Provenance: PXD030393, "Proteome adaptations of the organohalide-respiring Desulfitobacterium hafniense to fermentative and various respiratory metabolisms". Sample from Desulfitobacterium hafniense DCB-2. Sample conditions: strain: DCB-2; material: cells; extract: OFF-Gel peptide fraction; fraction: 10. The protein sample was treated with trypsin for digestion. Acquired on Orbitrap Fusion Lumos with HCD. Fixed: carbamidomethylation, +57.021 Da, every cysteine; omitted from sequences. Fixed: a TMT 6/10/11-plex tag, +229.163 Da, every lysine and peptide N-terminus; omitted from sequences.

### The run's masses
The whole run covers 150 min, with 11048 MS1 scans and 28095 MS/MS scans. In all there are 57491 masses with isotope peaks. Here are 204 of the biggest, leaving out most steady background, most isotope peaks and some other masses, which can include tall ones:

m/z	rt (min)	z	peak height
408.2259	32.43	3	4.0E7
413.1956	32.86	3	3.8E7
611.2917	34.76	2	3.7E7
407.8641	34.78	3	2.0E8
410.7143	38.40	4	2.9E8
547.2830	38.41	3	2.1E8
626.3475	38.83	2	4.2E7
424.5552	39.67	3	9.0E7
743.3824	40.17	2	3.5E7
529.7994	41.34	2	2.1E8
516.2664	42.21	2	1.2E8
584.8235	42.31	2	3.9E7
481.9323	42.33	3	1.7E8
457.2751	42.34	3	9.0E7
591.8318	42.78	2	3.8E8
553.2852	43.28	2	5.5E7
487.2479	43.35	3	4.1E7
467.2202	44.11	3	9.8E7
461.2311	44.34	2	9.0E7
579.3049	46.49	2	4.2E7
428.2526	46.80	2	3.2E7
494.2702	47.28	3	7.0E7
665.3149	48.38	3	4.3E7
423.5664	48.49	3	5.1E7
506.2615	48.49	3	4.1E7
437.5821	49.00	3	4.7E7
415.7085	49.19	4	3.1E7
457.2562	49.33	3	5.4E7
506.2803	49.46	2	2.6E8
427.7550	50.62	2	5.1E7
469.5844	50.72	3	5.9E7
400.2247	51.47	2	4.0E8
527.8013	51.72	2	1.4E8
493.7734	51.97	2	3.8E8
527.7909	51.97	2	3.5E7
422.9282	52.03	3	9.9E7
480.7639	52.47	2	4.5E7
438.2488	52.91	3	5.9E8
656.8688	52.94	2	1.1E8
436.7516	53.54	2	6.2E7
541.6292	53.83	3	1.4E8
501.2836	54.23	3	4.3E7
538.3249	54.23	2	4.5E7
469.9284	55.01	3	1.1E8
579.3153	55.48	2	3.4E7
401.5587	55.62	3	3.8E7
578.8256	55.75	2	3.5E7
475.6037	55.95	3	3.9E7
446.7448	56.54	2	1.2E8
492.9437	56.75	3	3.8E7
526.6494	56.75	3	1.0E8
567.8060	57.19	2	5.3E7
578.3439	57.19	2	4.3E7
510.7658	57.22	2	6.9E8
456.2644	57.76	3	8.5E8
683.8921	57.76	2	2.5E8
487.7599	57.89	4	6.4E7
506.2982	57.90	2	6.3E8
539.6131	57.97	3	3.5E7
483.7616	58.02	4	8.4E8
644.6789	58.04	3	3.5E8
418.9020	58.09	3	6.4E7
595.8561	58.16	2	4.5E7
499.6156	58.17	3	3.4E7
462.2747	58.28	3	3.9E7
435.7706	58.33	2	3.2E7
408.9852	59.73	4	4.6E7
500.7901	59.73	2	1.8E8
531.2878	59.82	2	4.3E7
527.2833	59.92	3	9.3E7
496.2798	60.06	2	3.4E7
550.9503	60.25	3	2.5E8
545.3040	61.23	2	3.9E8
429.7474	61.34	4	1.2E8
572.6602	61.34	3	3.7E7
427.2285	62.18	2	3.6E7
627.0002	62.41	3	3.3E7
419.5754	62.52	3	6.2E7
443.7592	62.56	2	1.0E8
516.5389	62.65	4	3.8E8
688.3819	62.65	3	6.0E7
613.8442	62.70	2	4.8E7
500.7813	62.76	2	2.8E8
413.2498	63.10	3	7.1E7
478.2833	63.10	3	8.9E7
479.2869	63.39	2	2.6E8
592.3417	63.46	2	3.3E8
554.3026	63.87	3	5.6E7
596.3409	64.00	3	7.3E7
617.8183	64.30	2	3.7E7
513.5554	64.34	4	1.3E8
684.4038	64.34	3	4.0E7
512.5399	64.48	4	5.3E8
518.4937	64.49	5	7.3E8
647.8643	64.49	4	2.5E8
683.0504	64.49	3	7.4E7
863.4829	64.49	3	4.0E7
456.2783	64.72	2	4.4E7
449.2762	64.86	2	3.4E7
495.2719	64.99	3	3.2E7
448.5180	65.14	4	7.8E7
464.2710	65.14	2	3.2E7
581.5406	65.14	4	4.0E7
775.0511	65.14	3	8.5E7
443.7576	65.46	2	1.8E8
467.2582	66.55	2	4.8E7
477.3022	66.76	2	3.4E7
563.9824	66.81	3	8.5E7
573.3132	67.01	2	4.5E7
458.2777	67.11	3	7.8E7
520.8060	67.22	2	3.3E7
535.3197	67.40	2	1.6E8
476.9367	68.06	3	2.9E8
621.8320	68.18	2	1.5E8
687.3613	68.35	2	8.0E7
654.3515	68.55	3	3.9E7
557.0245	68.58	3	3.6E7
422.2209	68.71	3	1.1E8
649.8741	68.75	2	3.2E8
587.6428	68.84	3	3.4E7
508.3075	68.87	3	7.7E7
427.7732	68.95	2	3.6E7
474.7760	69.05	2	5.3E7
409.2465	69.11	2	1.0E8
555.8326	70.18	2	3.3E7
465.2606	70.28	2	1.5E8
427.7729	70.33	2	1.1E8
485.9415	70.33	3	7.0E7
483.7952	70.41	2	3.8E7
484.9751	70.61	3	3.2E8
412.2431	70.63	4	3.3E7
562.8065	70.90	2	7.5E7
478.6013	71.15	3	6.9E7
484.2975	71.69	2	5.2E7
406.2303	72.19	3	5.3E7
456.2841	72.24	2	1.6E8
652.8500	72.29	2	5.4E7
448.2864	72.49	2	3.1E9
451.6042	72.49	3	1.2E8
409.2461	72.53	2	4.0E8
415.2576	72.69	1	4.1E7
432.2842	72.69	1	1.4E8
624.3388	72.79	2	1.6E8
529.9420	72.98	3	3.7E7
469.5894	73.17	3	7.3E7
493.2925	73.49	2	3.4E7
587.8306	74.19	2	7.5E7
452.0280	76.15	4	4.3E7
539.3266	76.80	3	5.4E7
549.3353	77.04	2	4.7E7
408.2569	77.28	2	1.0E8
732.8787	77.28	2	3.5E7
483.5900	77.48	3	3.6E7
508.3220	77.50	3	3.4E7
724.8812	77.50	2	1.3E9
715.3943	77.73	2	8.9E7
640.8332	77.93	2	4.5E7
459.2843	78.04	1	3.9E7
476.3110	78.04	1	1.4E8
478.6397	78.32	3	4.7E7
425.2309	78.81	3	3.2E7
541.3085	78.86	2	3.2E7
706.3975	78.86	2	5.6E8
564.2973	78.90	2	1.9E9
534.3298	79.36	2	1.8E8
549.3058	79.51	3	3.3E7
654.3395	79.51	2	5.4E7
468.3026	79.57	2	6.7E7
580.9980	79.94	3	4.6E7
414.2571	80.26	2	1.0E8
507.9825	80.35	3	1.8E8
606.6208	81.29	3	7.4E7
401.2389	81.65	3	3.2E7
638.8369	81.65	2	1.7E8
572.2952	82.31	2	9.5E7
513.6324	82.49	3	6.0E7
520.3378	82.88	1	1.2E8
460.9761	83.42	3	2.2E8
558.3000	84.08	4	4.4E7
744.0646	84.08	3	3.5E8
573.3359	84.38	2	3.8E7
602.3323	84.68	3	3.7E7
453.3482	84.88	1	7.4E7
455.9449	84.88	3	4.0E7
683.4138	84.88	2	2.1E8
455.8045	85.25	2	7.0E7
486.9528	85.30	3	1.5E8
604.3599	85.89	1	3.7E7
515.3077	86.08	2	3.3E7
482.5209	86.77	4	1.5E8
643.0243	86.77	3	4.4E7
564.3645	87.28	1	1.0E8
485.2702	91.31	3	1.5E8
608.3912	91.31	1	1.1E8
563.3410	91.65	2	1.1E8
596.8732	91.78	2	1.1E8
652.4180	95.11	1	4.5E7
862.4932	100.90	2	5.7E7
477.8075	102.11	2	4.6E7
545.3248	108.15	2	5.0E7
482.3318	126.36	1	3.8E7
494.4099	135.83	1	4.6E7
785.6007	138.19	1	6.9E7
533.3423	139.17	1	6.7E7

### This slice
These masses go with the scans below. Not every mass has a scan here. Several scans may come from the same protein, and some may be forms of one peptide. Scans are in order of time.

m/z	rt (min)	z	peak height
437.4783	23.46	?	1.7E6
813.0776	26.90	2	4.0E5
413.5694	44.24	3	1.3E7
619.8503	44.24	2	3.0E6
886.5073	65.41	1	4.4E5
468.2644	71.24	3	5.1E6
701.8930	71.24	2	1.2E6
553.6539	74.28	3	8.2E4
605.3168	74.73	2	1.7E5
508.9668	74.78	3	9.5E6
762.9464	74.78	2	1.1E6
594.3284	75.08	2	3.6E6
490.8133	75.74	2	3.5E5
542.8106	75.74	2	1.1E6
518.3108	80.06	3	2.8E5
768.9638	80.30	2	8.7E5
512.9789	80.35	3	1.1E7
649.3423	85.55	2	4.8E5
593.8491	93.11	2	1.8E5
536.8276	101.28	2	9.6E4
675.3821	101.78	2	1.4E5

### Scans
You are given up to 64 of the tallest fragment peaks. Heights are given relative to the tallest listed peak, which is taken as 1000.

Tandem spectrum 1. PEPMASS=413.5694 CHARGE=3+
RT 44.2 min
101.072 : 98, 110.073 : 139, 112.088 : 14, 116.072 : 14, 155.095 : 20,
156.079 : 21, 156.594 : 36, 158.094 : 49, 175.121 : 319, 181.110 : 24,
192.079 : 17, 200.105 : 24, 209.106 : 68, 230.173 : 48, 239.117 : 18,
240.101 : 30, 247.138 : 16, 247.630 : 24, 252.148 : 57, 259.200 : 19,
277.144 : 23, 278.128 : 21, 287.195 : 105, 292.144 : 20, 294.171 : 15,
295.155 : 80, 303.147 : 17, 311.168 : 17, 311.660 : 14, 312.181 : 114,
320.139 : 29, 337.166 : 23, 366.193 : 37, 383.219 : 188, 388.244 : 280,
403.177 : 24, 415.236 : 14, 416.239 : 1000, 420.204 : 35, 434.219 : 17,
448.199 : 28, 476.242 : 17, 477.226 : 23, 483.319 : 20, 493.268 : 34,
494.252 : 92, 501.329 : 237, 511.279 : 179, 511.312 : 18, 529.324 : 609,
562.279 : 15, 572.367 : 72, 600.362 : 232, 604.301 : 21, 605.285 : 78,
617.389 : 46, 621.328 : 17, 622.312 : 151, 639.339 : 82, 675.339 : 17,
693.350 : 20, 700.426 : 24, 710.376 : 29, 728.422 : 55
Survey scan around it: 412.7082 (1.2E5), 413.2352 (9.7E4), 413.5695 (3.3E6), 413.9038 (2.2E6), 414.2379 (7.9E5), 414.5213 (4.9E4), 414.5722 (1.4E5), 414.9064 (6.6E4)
Peptide candidates:
#1 GELAQQAHR (confident)
Source protein: Polynucleotide adenylyltransferase region (Dhaf_3428, B8FPL4)
Peak annotations: imm. Q at 101.072, imm. H at 110.073, imm. R-NH3 at 112.088, y2^2 at 156.594, y1-NH3 at 158.094, y1 at 175.121, internal-AH-CO at 181.110, internal-AQ at 200.105, internal-AH at 209.106, intact tag at 230.173, y4-NH3^2 at 247.630, a1 at 259.200, b1 at 287.195, y2-H2O at 294.171, y2-NH3 at 295.155, y5-NH3^2 at 311.660, y2 at 312.181, internal-QAH at 337.166, y3-NH3 at 366.193, y3 at 383.219, a2 at 388.244, b2 at 416.239, y4-H2O at 493.268, y4-NH3 at 494.252, a3 at 501.329, y4 at 511.279, b3-H2O at 511.312, b3 at 529.324, a4 at 572.367, b4 at 600.362, y5-NH3 at 622.312, y5 at 639.339, y6-NH3 at 693.350, a5 at 700.426, y6 at 710.376, b5 at 728.422

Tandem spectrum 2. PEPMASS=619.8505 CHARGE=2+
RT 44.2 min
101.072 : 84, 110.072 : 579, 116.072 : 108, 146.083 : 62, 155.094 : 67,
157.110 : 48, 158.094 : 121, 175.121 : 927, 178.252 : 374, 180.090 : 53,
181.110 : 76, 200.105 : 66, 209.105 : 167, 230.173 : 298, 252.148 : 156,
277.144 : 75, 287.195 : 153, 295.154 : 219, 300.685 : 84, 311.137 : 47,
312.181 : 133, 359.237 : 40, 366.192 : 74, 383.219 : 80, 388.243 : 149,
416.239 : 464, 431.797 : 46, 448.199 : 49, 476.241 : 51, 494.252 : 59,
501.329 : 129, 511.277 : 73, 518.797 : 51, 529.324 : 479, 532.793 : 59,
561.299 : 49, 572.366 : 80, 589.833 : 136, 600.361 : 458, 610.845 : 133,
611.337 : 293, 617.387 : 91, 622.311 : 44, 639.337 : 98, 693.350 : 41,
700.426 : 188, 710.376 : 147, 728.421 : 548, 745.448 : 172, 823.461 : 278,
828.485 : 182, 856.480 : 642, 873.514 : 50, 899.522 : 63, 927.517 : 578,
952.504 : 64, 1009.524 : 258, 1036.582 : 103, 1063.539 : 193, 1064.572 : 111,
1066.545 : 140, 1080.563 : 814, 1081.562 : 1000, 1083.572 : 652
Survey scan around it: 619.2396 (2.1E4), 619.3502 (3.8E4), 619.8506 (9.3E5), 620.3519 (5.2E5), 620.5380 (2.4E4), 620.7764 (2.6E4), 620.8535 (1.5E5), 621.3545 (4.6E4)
The same neutral mass as scan 1, at another charge and at about the same time. Recurring here: scan 1's b4, b5, y1, y2, y3, y4, y5 and y6.
Peptide candidates:
#1 GELAQQAHR (confident)
Source protein: Polynucleotide adenylyltransferase region (Dhaf_3428, B8FPL4)
Peak annotations: imm. Q at 101.072, imm. H at 110.072, y1-H2O at 157.110, y1-NH3 at 158.094, y1 at 175.121, internal-AH-CO at 181.110, internal-AQ at 200.105, internal-AH at 209.105, intact tag at 230.173, b1 at 287.195, y2-NH3 at 295.154, y2 at 312.181, y3-NH3 at 366.192, y3 at 383.219, a2 at 388.243, b2 at 416.239, y4-NH3 at 494.252, a3 at 501.329, y4 at 511.277, b3 at 529.324, b8^2 at 532.793, a4 at 572.366, b4 at 600.361, prec-H2O^2 at 610.845, prec-NH3^2 at 611.337, y5-NH3 at 622.311, y5 at 639.337, y6-NH3 at 693.350, a5 at 700.426, y6 at 710.376, b5 at 728.421, y7 at 823.461, a6 at 828.485, b6 at 856.480, a7 at 899.522, b7 at 927.517, y8 at 952.504, a8 at 1036.582, b8 at 1064.572

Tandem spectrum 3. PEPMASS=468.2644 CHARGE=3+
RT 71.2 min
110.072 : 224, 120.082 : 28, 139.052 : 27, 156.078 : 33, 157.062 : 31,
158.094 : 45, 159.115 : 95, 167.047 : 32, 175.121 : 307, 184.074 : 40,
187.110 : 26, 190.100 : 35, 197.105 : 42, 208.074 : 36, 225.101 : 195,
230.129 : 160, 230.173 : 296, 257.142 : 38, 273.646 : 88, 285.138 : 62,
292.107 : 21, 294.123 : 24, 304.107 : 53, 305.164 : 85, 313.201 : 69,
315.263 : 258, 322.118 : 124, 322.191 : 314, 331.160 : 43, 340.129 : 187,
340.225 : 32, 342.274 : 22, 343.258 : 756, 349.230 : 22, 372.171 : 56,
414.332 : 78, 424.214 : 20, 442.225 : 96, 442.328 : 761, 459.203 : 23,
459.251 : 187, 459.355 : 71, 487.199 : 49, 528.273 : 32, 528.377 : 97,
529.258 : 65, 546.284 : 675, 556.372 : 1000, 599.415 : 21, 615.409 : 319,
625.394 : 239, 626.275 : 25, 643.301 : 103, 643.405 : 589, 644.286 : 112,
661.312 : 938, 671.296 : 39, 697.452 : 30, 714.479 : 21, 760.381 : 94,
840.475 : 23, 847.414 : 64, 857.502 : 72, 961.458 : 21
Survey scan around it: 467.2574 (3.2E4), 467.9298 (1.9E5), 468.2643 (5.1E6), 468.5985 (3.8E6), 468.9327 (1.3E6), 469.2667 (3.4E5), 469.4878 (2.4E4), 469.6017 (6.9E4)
Peptide candidates:
#1 IVNSVDSHFR (confident)
Source protein: Type I restriction enzyme endonuclease subunit (Dhaf_3955, B8FSI0)
Peak annotations: imm. H at 110.072, imm. F at 120.082, y1-NH3 at 158.094, internal-SV-CO at 159.115, y1 at 175.121, internal-SV at 187.110, internal-SH-CO at 197.105, internal-SH at 225.101, y3^2 at 230.129, intact tag at 230.173, internal-HF-CO at 257.142, y4^2 at 273.646, internal-HF at 285.138, y2-NH3 at 305.164, a1 at 315.263, internal-DSH-H2O at 322.118, y2 at 322.191, y5^2 at 331.160, internal-DSH at 340.129, b1 at 343.258, internal-SHF at 372.171, a2 at 414.332, y7^2 at 424.214, y3-NH3 at 442.225, b2 at 442.328, y3 at 459.251, internal-DSHF at 487.199, y4-H2O at 528.273, a3 at 528.377, y4-NH3 at 529.258, y4 at 546.284, b3 at 556.372, a4 at 615.409, b4-H2O at 625.394, y5-H2O at 643.301, b4 at 643.405, y5-NH3 at 644.286, y5 at 661.312, y6 at 760.381, b6-NH3 at 840.475, y7 at 847.414, b6 at 857.502, y8 at 961.458

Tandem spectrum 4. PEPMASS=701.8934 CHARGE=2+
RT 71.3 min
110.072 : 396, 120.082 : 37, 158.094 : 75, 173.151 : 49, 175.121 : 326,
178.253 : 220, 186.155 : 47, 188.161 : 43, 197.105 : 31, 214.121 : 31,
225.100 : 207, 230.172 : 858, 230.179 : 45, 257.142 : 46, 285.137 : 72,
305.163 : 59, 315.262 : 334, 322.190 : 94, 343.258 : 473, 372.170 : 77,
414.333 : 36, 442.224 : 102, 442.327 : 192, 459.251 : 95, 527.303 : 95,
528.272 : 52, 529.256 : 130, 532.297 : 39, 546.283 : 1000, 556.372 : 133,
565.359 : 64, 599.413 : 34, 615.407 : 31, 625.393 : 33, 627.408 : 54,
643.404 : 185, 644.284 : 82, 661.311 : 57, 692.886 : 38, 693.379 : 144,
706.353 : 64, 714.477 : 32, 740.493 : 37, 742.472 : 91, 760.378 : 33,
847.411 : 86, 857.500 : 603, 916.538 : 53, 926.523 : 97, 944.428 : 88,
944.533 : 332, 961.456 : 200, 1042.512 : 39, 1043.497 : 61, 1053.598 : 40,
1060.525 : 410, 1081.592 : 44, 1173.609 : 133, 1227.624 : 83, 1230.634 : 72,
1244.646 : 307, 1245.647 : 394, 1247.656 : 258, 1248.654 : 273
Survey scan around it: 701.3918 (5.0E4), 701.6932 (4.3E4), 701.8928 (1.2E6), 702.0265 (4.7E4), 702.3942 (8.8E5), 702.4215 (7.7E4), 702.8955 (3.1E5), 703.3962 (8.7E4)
Same neutral mass as scan 3, in a different charge state and at about the same time. The peaks in common include that scan's y1, y2, y3, y4, y5, y6, y7 and y8.
Peptide candidates:
#1 IVNSVDSHFR (confident)
Source protein: Type I restriction enzyme endonuclease subunit (Dhaf_3955, B8FSI0)
Peak annotations: imm. H at 110.072, imm. F at 120.082, y1-NH3 at 158.094, y1 at 175.121, internal-SH-CO at 197.105, internal-VN at 214.121, internal-SH at 225.100, intact tag at 230.172, internal-HF-CO at 257.142, internal-HF at 285.137, y2-NH3 at 305.163, a1 at 315.262, y2 at 322.190, b1 at 343.258, internal-SHF at 372.170, a2 at 414.333, y3-NH3 at 442.224, b2 at 442.327, y3 at 459.251, y4-H2O at 528.272, y4-NH3 at 529.256, b8-H2O^2 at 532.297, y4 at 546.283, b3 at 556.372, a4 at 615.407, b4-H2O at 625.393, b4 at 643.404, y5-NH3 at 644.284, y5 at 661.311, prec-H2O^2 at 692.886, prec-NH3^2 at 693.379, a5 at 714.477, b5 at 742.472, y6 at 760.378, y7 at 847.411, b6 at 857.500, a7 at 916.538, b7-H2O at 926.523, y8-NH3 at 944.428, b7 at 944.533, y8 at 961.456, y9-H2O at 1042.512, y9-NH3 at 1043.497, a8 at 1053.598, y9 at 1060.525, b8 at 1081.592

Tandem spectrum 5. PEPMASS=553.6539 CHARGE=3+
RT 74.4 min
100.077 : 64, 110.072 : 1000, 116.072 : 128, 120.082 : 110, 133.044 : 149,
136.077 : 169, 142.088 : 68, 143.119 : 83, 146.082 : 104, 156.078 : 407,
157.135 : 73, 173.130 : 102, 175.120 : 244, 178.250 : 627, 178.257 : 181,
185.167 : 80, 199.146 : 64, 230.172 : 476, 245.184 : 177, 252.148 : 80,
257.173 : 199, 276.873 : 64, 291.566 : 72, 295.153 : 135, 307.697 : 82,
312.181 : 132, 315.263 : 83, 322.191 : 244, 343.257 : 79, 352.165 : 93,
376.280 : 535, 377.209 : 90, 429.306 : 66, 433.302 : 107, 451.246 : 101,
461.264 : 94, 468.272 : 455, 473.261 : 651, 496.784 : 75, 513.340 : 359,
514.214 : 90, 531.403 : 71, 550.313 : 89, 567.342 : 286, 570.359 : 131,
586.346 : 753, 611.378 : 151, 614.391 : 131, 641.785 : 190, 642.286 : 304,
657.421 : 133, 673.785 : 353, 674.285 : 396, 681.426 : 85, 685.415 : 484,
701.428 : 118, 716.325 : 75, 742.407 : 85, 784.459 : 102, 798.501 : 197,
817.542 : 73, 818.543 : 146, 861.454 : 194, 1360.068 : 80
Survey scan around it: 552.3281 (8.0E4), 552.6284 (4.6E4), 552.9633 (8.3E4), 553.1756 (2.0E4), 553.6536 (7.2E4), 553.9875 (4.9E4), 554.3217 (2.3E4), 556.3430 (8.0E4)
Peptide candidates:
#1 GADLVLCSTHK (confident)
Source protein: Orn/Lys/Arg decarboxylase major region (Dhaf_0060, B8FY24)
Peak annotations: imm. H at 110.072, imm. C(cam) at 133.044, intact tag at 230.172, y2^2 at 257.173, y3^2 at 307.697, y1 at 376.280, b3 at 473.261, y2 at 513.340, b4 at 586.346, y3 at 614.391, a5 at 657.421, b5 at 685.415, y4 at 701.428, b6 at 798.501, y5 at 861.454

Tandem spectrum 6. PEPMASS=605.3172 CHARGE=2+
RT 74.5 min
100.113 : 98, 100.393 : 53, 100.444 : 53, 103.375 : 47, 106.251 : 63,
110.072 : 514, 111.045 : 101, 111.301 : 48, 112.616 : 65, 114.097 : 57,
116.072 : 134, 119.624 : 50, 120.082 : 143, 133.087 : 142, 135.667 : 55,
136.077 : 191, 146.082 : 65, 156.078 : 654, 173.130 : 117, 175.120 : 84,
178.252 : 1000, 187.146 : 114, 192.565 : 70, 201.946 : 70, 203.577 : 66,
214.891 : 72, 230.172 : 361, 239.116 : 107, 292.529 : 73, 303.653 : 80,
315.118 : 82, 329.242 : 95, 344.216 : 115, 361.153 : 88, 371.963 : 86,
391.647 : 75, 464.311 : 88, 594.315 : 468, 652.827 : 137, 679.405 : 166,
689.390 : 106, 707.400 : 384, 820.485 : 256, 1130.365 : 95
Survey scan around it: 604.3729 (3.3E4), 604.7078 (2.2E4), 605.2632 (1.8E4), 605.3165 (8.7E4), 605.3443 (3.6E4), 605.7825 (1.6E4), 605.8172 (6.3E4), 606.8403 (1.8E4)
Peptide candidates:
#1 NYSILSM[+15.9949]H (confident)
Source protein: Hydrogenase expression/formation protein HypD (Dhaf_3634, B8FQW4)
Peak annotations: imm. H at 110.072, imm. Y at 136.077, y1 at 156.078, intact tag at 230.172, y2-CH4SO at 239.116, b1 at 344.216, b3 at 594.315, a4 at 679.405, b4-H2O at 689.390, b4 at 707.400, b5 at 820.485

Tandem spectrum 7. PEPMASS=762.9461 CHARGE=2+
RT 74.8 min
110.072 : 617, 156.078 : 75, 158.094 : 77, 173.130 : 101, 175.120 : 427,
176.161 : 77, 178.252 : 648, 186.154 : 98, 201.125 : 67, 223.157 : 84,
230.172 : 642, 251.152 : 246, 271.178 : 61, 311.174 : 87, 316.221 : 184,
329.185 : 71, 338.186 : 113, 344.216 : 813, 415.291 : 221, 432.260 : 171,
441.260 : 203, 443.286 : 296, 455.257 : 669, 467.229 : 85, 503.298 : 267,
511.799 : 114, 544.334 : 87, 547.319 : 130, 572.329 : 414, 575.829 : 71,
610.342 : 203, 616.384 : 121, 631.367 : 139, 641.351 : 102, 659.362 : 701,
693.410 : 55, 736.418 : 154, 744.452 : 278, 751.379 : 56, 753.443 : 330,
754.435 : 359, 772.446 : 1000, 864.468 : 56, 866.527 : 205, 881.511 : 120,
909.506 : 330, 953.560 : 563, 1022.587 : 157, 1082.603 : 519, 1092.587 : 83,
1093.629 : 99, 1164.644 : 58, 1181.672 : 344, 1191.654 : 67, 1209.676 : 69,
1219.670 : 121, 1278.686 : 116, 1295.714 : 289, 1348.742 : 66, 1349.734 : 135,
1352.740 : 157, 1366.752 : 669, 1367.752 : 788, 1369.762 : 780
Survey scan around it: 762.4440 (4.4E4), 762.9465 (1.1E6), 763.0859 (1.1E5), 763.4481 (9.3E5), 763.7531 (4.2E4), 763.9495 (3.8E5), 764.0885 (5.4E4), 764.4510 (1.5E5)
Peptide candidates:
#1 NVESLHLAGSIR (confident)
Source protein: N-acetylmuramoyl-L-alanine amidase (Dhaf_2674, B8FW88)
Peak annotations: imm. H at 110.072, y1-NH3 at 158.094, internal-SL-CO at 173.130, y1 at 175.120, internal-SL at 201.125, internal-LH-CO at 223.157, intact tag at 230.172, internal-LH at 251.152, y2-NH3 at 271.178, a1 at 316.221, internal-LAGS at 329.185, internal-SLH at 338.186, b1 at 344.216, a2 at 415.291, y4 at 432.260, b2 at 443.286, b6^2 at 455.257, internal-ESLH at 467.229, y5 at 503.298, b7^2 at 511.799, a3 at 544.334, b8^2 at 547.319, b3 at 572.329, b9^2 at 575.829, b10-H2O^2 at 610.342, y6 at 616.384, a4 at 631.367, b4-H2O at 641.351, b4 at 659.362, y7-NH3 at 736.418, a5 at 744.452, y7 at 753.443, prec-NH3^2 at 754.435, b5 at 772.446, y8 at 866.527, a6 at 881.511, b6 at 909.506, y9 at 953.560, b7 at 1022.587, y10 at 1082.603, b8 at 1093.629, y11-NH3 at 1164.644, y11 at 1181.672, b10-H2O at 1219.670

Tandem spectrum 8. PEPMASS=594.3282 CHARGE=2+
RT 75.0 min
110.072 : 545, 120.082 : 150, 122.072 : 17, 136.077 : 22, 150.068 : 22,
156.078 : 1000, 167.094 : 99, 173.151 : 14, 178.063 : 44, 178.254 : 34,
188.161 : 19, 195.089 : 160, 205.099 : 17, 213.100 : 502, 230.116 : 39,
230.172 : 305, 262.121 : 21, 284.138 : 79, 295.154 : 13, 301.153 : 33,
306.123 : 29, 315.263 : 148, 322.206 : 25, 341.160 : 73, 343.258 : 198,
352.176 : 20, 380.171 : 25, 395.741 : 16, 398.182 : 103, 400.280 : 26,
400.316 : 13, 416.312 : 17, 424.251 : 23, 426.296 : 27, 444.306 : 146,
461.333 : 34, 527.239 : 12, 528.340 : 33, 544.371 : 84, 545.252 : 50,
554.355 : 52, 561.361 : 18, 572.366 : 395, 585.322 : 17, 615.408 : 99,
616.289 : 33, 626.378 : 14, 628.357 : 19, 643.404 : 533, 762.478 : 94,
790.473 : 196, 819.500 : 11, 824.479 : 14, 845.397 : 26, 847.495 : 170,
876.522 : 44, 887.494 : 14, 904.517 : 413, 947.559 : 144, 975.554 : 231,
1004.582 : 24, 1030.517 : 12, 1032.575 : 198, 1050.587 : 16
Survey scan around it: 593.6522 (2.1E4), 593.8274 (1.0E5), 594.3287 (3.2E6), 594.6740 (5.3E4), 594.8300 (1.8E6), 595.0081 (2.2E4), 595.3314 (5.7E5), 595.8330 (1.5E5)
Peptide candidates:
#1 ITQAFGGAGH (confident)
Source protein: Polynucleotide adenylyltransferase region (Dhaf_3428, B8FPL4)
Peak annotations: imm. H at 110.072, imm. F at 120.082, y1 at 156.078, y2-H2O at 195.089, internal-FG at 205.099, y2 at 213.100, internal-TQ at 230.116, intact tag at 230.172, internal-FGG at 262.121, y3 at 284.138, internal-TQA at 301.153, a1 at 315.263, y4 at 341.160, b1 at 343.258, y5 at 398.182, a2 at 416.312, b2-H2O at 426.296, b2 at 444.306, a3 at 544.371, y6 at 545.252, b3-H2O at 554.355, b3 at 572.366, prec-H2O^2 at 585.322, a4 at 615.408, y7 at 616.289, b4-NH3 at 626.378, b4 at 643.404, a5 at 762.478, b5 at 790.473, a6 at 819.500, y9 at 845.397, b6 at 847.495, a7 at 876.522, b7-NH3 at 887.494, b7 at 904.517, a8 at 947.559, b8 at 975.554, a9 at 1004.582, b9 at 1032.575

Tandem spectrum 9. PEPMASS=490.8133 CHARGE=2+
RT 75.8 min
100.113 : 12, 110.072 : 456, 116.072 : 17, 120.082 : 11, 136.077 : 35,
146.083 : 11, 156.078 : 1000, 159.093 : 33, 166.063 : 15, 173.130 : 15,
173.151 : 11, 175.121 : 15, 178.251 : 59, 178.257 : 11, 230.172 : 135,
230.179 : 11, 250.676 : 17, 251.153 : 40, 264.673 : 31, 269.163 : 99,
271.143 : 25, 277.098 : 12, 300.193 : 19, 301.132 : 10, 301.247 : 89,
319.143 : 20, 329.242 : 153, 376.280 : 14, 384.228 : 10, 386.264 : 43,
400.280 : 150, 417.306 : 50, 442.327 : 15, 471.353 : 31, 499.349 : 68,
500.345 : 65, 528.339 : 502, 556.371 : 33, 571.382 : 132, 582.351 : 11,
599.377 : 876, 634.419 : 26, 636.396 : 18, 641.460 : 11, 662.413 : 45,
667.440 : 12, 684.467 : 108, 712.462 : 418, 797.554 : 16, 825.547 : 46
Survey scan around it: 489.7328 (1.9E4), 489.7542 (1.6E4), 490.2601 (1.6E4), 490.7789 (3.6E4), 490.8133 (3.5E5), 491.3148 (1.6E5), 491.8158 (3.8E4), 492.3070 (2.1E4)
Peptide candidates:
#1 VAQALIH (confident)
Source protein: Hydrogenase expression/formation protein HypD (Dhaf_3634, B8FQW4)
Peak annotations: imm. H at 110.072, y1 at 156.078, intact tag at 230.172, y2-H2O at 251.153, y2 at 269.163, internal-AQA at 271.143, a1 at 301.247, b1 at 329.242, internal-AQAL at 384.228, b2 at 400.280, a3 at 500.345, b3 at 528.339, a4 at 571.382, b4-NH3 at 582.351, b4 at 599.377, a5 at 684.467, b5 at 712.462, a6 at 797.554, b6 at 825.547

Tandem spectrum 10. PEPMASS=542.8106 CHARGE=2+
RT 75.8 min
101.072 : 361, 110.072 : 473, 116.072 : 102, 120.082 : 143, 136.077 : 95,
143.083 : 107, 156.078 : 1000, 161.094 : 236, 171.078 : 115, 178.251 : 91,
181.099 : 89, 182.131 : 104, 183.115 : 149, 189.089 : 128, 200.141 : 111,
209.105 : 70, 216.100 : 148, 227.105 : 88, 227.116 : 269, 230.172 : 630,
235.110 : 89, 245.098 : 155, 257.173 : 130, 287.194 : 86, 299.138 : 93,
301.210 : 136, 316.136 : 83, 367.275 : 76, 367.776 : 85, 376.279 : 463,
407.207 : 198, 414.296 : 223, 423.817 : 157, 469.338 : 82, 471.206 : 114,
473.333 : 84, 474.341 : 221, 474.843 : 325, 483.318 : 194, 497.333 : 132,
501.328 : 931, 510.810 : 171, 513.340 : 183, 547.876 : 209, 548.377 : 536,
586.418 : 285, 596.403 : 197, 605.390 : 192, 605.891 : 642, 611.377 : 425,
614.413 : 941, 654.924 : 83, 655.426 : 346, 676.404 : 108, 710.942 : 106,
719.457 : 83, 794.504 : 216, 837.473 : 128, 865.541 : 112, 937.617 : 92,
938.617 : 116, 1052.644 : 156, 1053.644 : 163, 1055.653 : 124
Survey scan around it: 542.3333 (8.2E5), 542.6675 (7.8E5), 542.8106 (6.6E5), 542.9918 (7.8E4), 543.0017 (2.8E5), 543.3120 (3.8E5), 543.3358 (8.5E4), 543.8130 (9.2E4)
Peptide candidates:
#1 ALSIPM[+15.9949]AH (fairly confident)
#2 ALSIP[+15.9949]MAH (doubtful)
Too few site-determining ions to place the modification firmly.
Source protein: Type I restriction enzyme endonuclease subunit (Dhaf_3955, B8FSI0)
Peak annotations for the leading candidate: imm. H at 110.072, y1 at 156.078, y2-H2O at 209.105, y2 at 227.116, intact tag at 230.172, b1 at 301.210, internal-PM[+15.9949]A at 316.136, y4-CH4SO at 407.207, b2 at 414.296, y4 at 471.206, a3 at 473.333, b3-H2O at 483.318, b3 at 501.328, prec-CH4SO^2 at 510.810, a4 at 586.418, b4-H2O at 596.403, b4 at 614.413, b6-CH4SO at 794.504, b7-CH4SO at 865.541

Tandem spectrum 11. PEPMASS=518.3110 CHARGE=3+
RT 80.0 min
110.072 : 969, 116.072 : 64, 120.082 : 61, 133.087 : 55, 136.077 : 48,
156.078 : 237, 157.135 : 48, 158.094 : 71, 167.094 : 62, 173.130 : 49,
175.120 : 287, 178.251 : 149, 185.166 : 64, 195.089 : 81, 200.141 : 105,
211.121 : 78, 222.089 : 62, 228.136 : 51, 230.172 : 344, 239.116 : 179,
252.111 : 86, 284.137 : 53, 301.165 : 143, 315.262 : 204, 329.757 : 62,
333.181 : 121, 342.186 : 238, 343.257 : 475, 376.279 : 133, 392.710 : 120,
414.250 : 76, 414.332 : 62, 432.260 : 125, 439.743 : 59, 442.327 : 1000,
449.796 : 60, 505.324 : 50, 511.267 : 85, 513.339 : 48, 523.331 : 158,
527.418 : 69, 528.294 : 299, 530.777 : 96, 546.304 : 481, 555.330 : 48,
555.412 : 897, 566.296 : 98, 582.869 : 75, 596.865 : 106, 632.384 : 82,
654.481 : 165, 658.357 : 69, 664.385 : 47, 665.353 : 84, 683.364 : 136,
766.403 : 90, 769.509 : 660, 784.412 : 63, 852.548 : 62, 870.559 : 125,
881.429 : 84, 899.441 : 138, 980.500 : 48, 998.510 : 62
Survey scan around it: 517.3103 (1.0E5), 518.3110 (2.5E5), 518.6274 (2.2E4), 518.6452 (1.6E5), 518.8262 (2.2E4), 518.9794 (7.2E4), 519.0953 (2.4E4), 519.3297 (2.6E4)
Peptide candidates: no peptide assigned

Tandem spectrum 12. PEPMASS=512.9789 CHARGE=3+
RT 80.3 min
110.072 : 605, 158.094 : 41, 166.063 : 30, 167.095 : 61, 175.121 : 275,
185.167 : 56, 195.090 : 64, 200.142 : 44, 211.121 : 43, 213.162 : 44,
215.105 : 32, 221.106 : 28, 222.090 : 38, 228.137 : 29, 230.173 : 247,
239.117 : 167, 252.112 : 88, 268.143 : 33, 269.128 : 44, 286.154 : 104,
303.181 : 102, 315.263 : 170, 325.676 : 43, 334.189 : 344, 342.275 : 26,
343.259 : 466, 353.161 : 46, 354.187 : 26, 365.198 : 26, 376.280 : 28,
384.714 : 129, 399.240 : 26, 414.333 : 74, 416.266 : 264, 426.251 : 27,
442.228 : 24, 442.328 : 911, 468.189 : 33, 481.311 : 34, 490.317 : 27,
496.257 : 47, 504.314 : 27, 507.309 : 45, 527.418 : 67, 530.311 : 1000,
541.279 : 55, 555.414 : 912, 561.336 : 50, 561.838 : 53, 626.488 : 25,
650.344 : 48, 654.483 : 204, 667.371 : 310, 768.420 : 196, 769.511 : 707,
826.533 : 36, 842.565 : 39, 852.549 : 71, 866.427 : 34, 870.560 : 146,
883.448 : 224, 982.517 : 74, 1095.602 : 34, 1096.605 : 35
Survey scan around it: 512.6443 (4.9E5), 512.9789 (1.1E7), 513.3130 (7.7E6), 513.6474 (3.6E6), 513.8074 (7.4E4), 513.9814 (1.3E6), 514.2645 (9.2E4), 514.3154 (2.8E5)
Peptide candidates:
#1 IVLVDTHNLQR (confident)
Source protein: Polynucleotide adenylyltransferase region (Dhaf_3428, B8FPL4)
Peak annotations: imm. H at 110.072, y1-NH3 at 158.094, y1 at 175.121, internal-VL-CO at 185.167, internal-NL-CO at 200.142, internal-TH-CO at 211.121, internal-VL at 213.162, internal-VD at 215.105, internal-TH-H2O at 221.106, internal-NL at 228.137, intact tag at 230.173, internal-TH at 239.117, internal-HN at 252.112, y2-NH3 at 286.154, y2 at 303.181, a1 at 315.263, y5-NH3^2 at 325.676, y5^2 at 334.189, b1 at 343.259, internal-THN at 353.161, internal-HNL at 365.198, y6^2 at 384.714, y3-NH3 at 399.240, a2 at 414.333, y3 at 416.266, y7^2 at 442.228, b2 at 442.328, internal-DTHN at 468.189, b7^2 at 504.314, a3 at 527.418, y4 at 530.311, b3 at 555.414, b8^2 at 561.336, b8^2+i at 561.838, a4 at 626.488, y5-NH3 at 650.344, b4 at 654.483, y5 at 667.371, y6 at 768.420, b5 at 769.511, a6 at 842.565, b6-H2O at 852.549, y7-NH3 at 866.427, b6 at 870.560, y7 at 883.448, y8 at 982.517, y9 at 1095.602, y9+i at 1096.605

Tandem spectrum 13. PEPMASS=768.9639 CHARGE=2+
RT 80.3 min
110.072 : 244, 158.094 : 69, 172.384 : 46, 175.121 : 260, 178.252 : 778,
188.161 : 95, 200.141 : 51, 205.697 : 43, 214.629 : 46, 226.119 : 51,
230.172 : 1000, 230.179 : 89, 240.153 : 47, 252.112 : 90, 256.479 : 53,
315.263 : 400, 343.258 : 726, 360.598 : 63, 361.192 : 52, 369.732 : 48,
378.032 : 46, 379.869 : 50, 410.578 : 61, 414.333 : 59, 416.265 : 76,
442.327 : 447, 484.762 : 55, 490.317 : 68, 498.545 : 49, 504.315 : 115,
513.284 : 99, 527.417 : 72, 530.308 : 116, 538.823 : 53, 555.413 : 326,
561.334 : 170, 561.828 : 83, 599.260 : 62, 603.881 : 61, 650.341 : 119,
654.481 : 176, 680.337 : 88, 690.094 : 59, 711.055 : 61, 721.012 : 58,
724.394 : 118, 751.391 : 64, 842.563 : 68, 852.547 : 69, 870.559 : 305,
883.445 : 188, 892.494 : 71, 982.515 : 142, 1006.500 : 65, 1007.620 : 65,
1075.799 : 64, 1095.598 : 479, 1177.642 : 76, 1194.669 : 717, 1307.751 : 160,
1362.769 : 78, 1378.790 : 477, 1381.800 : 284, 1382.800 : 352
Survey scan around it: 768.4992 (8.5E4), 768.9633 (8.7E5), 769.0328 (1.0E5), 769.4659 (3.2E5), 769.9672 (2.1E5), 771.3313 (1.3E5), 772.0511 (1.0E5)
The same neutral mass as scan 12, at another charge and at about the same time. Shared peaks include that scan's b7^2, b8^2, y1, y3, y4, y7, y8 and y9.
Peptide candidates:
#1 IVLVDTHNLQR (confident)
Source protein: Polynucleotide adenylyltransferase region (Dhaf_3428, B8FPL4)
Peak annotations: imm. H at 110.072, y1-NH3 at 158.094, y1 at 175.121, intact tag at 230.172, internal-HN at 252.112, a1 at 315.263, b1 at 343.258, a2 at 414.333, y3 at 416.265, b2 at 442.327, b7^2 at 504.315, y4-NH3 at 513.284, a3 at 527.417, y4 at 530.308, b3 at 555.413, b8^2 at 561.334, y5-NH3 at 650.341, b4 at 654.481, y6-NH3 at 751.391, a6 at 842.563, b6-H2O at 852.547, b6 at 870.559, y7 at 883.445, y8 at 982.515, b7 at 1007.620, y9 at 1095.598, y10-NH3 at 1177.642, y10 at 1194.669

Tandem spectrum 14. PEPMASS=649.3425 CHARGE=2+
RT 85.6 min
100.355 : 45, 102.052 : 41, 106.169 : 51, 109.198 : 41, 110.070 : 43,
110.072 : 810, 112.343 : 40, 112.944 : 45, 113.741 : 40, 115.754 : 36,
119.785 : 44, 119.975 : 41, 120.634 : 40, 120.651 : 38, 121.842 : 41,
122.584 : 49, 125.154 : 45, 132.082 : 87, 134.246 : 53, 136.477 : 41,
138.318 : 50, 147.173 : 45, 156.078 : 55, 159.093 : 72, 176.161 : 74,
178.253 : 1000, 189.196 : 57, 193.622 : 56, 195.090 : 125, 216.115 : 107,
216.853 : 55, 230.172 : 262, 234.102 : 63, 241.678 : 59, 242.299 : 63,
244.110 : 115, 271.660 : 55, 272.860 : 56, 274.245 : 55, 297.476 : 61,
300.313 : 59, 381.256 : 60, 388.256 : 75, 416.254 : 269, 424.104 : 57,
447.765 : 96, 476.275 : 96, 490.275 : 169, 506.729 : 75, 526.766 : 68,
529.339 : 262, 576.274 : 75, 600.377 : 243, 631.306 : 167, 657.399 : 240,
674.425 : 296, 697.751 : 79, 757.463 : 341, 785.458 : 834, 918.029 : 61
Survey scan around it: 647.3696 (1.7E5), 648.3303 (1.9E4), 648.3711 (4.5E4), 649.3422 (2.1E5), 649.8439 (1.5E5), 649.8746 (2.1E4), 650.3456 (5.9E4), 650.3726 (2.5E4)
Peptide candidates:
#1 WLAGQHGWN (fairly confident)
Source protein: Putative formate dehydrogenase formation protein FdhE (Dhaf_4268, B8FUK3)
Peak annotations: imm. H at 110.072, imm. W at 159.093, intact tag at 230.172, a1 at 388.256, b1 at 416.254, b7^2 at 490.275, b2 at 529.339, b3 at 600.377, b4 at 657.399, a5 at 757.463, b5 at 785.458

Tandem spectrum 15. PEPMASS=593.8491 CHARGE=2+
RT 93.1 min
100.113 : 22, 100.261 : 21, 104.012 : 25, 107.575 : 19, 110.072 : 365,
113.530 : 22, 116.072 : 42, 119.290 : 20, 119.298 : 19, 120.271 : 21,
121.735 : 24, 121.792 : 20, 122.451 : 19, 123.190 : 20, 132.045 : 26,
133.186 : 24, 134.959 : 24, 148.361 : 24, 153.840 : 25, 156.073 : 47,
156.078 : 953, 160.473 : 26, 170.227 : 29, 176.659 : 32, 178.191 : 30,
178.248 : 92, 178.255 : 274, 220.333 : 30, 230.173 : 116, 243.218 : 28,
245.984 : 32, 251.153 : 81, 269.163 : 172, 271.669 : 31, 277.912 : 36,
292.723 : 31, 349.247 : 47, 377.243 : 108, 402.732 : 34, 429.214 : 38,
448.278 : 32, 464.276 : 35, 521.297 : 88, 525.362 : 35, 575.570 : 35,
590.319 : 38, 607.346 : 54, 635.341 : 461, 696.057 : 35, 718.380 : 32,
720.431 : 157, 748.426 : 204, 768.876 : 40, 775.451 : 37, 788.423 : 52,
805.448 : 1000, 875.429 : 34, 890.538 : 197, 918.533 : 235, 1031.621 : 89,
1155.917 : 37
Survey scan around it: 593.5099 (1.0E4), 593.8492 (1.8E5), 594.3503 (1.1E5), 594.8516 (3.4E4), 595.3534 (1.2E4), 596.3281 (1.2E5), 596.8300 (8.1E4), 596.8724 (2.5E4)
Peptide candidates:
#1 FSGNLGILH (confident)
Source protein: Molybdopterin oxidoreductase (Dhaf_4573, B8FWS6)
Peak annotations: imm. H at 110.072, y1 at 156.078, intact tag at 230.173, y2-H2O at 251.153, y2 at 269.163, a1 at 349.247, b1 at 377.243, b2 at 464.276, b3 at 521.297, a4 at 607.346, b4 at 635.341, a5 at 720.431, b5 at 748.426, b6-NH3 at 788.423, b6 at 805.448, a7 at 890.538, b7 at 918.533, b8 at 1031.621

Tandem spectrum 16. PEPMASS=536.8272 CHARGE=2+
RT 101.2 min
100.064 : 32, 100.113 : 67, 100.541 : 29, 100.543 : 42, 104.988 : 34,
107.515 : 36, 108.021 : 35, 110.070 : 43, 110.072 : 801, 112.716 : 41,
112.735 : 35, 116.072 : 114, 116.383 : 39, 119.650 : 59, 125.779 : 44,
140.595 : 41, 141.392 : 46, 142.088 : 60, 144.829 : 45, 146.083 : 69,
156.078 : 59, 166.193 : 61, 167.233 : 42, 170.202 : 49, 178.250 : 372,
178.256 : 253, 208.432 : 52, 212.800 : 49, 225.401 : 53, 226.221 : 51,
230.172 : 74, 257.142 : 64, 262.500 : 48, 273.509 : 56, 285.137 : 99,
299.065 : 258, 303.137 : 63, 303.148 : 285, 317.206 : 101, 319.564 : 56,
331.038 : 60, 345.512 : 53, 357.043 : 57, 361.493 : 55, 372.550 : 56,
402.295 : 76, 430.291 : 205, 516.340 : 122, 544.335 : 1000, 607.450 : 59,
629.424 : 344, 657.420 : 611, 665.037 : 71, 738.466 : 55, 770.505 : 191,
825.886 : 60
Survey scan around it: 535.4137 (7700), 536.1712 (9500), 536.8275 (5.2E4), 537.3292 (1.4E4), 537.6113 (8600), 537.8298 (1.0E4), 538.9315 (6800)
Peptide candidates:
#1 SLNIIHF (fairly confident)
Source protein: Molybdopterin oxidoreductase (Dhaf_4573, B8FWS6)
Peak annotations: imm. H at 110.072, intact tag at 230.172, y2-H2O at 285.137, y2 at 303.148, b1 at 317.206, a2 at 402.295, b2 at 430.291, a3 at 516.340, b3 at 544.335, a4 at 629.424, b4 at 657.420, b5 at 770.505

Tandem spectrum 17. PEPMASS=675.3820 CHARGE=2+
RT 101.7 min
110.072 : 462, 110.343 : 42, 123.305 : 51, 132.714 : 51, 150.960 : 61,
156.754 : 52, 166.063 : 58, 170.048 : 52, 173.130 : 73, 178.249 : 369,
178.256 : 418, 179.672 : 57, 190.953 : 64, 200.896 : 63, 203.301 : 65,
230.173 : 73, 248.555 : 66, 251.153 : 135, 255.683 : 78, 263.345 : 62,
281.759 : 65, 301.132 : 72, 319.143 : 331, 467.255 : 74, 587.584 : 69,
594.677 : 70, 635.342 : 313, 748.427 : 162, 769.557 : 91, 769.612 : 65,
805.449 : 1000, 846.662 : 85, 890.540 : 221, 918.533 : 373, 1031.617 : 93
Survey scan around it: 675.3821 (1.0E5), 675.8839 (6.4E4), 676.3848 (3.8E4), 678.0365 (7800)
Compared with scan 15, this peptide measures about 163.07 Da heavier. Recurring here: that scan's b4, b5, b6, b7 and b8. Moved by the same mass: that scan's y1 to 319.143 (y2 here).
Peptide candidates:
#1 FSGNLGILHY (confident)
Source protein: Molybdopterin oxidoreductase (Dhaf_4573, B8FWS6)
Peak annotations: imm. H at 110.072, intact tag at 230.173, internal-LH at 251.153, y2-H2O at 301.132, y2 at 319.143, b4 at 635.342, b5 at 748.427, b6 at 805.449, a7 at 890.540, b7 at 918.533, b8 at 1031.617

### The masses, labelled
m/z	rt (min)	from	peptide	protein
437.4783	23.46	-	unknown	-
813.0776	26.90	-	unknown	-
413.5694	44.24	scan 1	GELAQQAHR	Polynucleotide adenylyltransferase region (B8FPL4)
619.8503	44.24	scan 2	GELAQQAHR	Polynucleotide adenylyltransferase region (B8FPL4)
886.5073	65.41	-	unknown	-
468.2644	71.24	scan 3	IVNSVDSHFR	Type I restriction enzyme endonuclease subunit (B8FSI0)
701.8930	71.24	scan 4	IVNSVDSHFR	Type I restriction enzyme endonuclease subunit (B8FSI0)
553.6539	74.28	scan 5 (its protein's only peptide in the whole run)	GADLVLCSTHK	Orn/Lys/Arg decarboxylase major region (B8FY24) (rests on one peptide)
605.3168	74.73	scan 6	NYSILSM[+15.9949]H	Hydrogenase expression/formation protein HypD (B8FQW4)
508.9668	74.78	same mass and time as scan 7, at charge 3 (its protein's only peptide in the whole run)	NVESLHLAGSIR	N-acetylmuramoyl-L-alanine amidase (B8FW88) (rests on one peptide)
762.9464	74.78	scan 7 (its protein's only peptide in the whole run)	NVESLHLAGSIR	N-acetylmuramoyl-L-alanine amidase (B8FW88) (rests on one peptide)
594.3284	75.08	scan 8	ITQAFGGAGH	Polynucleotide adenylyltransferase region (B8FPL4)
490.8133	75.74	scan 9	VAQALIH	Hydrogenase expression/formation protein HypD (B8FQW4)
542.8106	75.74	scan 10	ALSIPM[+15.9949]AH (site uncertain)	Type I restriction enzyme endonuclease subunit (B8FSI0)
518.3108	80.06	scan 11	unknown	-
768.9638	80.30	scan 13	IVLVDTHNLQR	Polynucleotide adenylyltransferase region (B8FPL4)
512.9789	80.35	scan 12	IVLVDTHNLQR	Polynucleotide adenylyltransferase region (B8FPL4)
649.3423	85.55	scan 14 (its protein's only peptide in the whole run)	WLAGQHGWN	Putative formate dehydrogenase formation protein FdhE (B8FUK3) (rests on one peptide)
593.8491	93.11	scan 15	FSGNLGILH	Molybdopterin oxidoreductase (B8FWS6)
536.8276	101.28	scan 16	SLNIIHF	Molybdopterin oxidoreductase (B8FWS6)
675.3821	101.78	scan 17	FSGNLGILHY	Molybdopterin oxidoreductase (B8FWS6)

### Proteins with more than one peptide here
- Scans 1, 2, 8, 12 and 13: 3 peptides of Polynucleotide adenylyltransferase region (Dhaf_3428, B8FPL4). These scans cover residues 67-77, 264-273 and 295-303 of its 873 residues.
- Scans 3, 4 and 10: 2 peptides of Type I restriction enzyme endonuclease subunit (Dhaf_3955, B8FSI0). These scans cover residues 235-242 and 931-940 of its 1042 residues.
- Scans 6 and 9: 2 peptides of Hydrogenase expression/formation protein HypD (Dhaf_3634, B8FQW4). These scans cover residues 164-171 and 261-267 of its 367 residues.
- Scans 15, 16 and 17: 3 peptides of Molybdopterin oxidoreductase (Dhaf_4573, B8FWS6). These scans cover residues 110-119 and 357-363 of its 677 residues.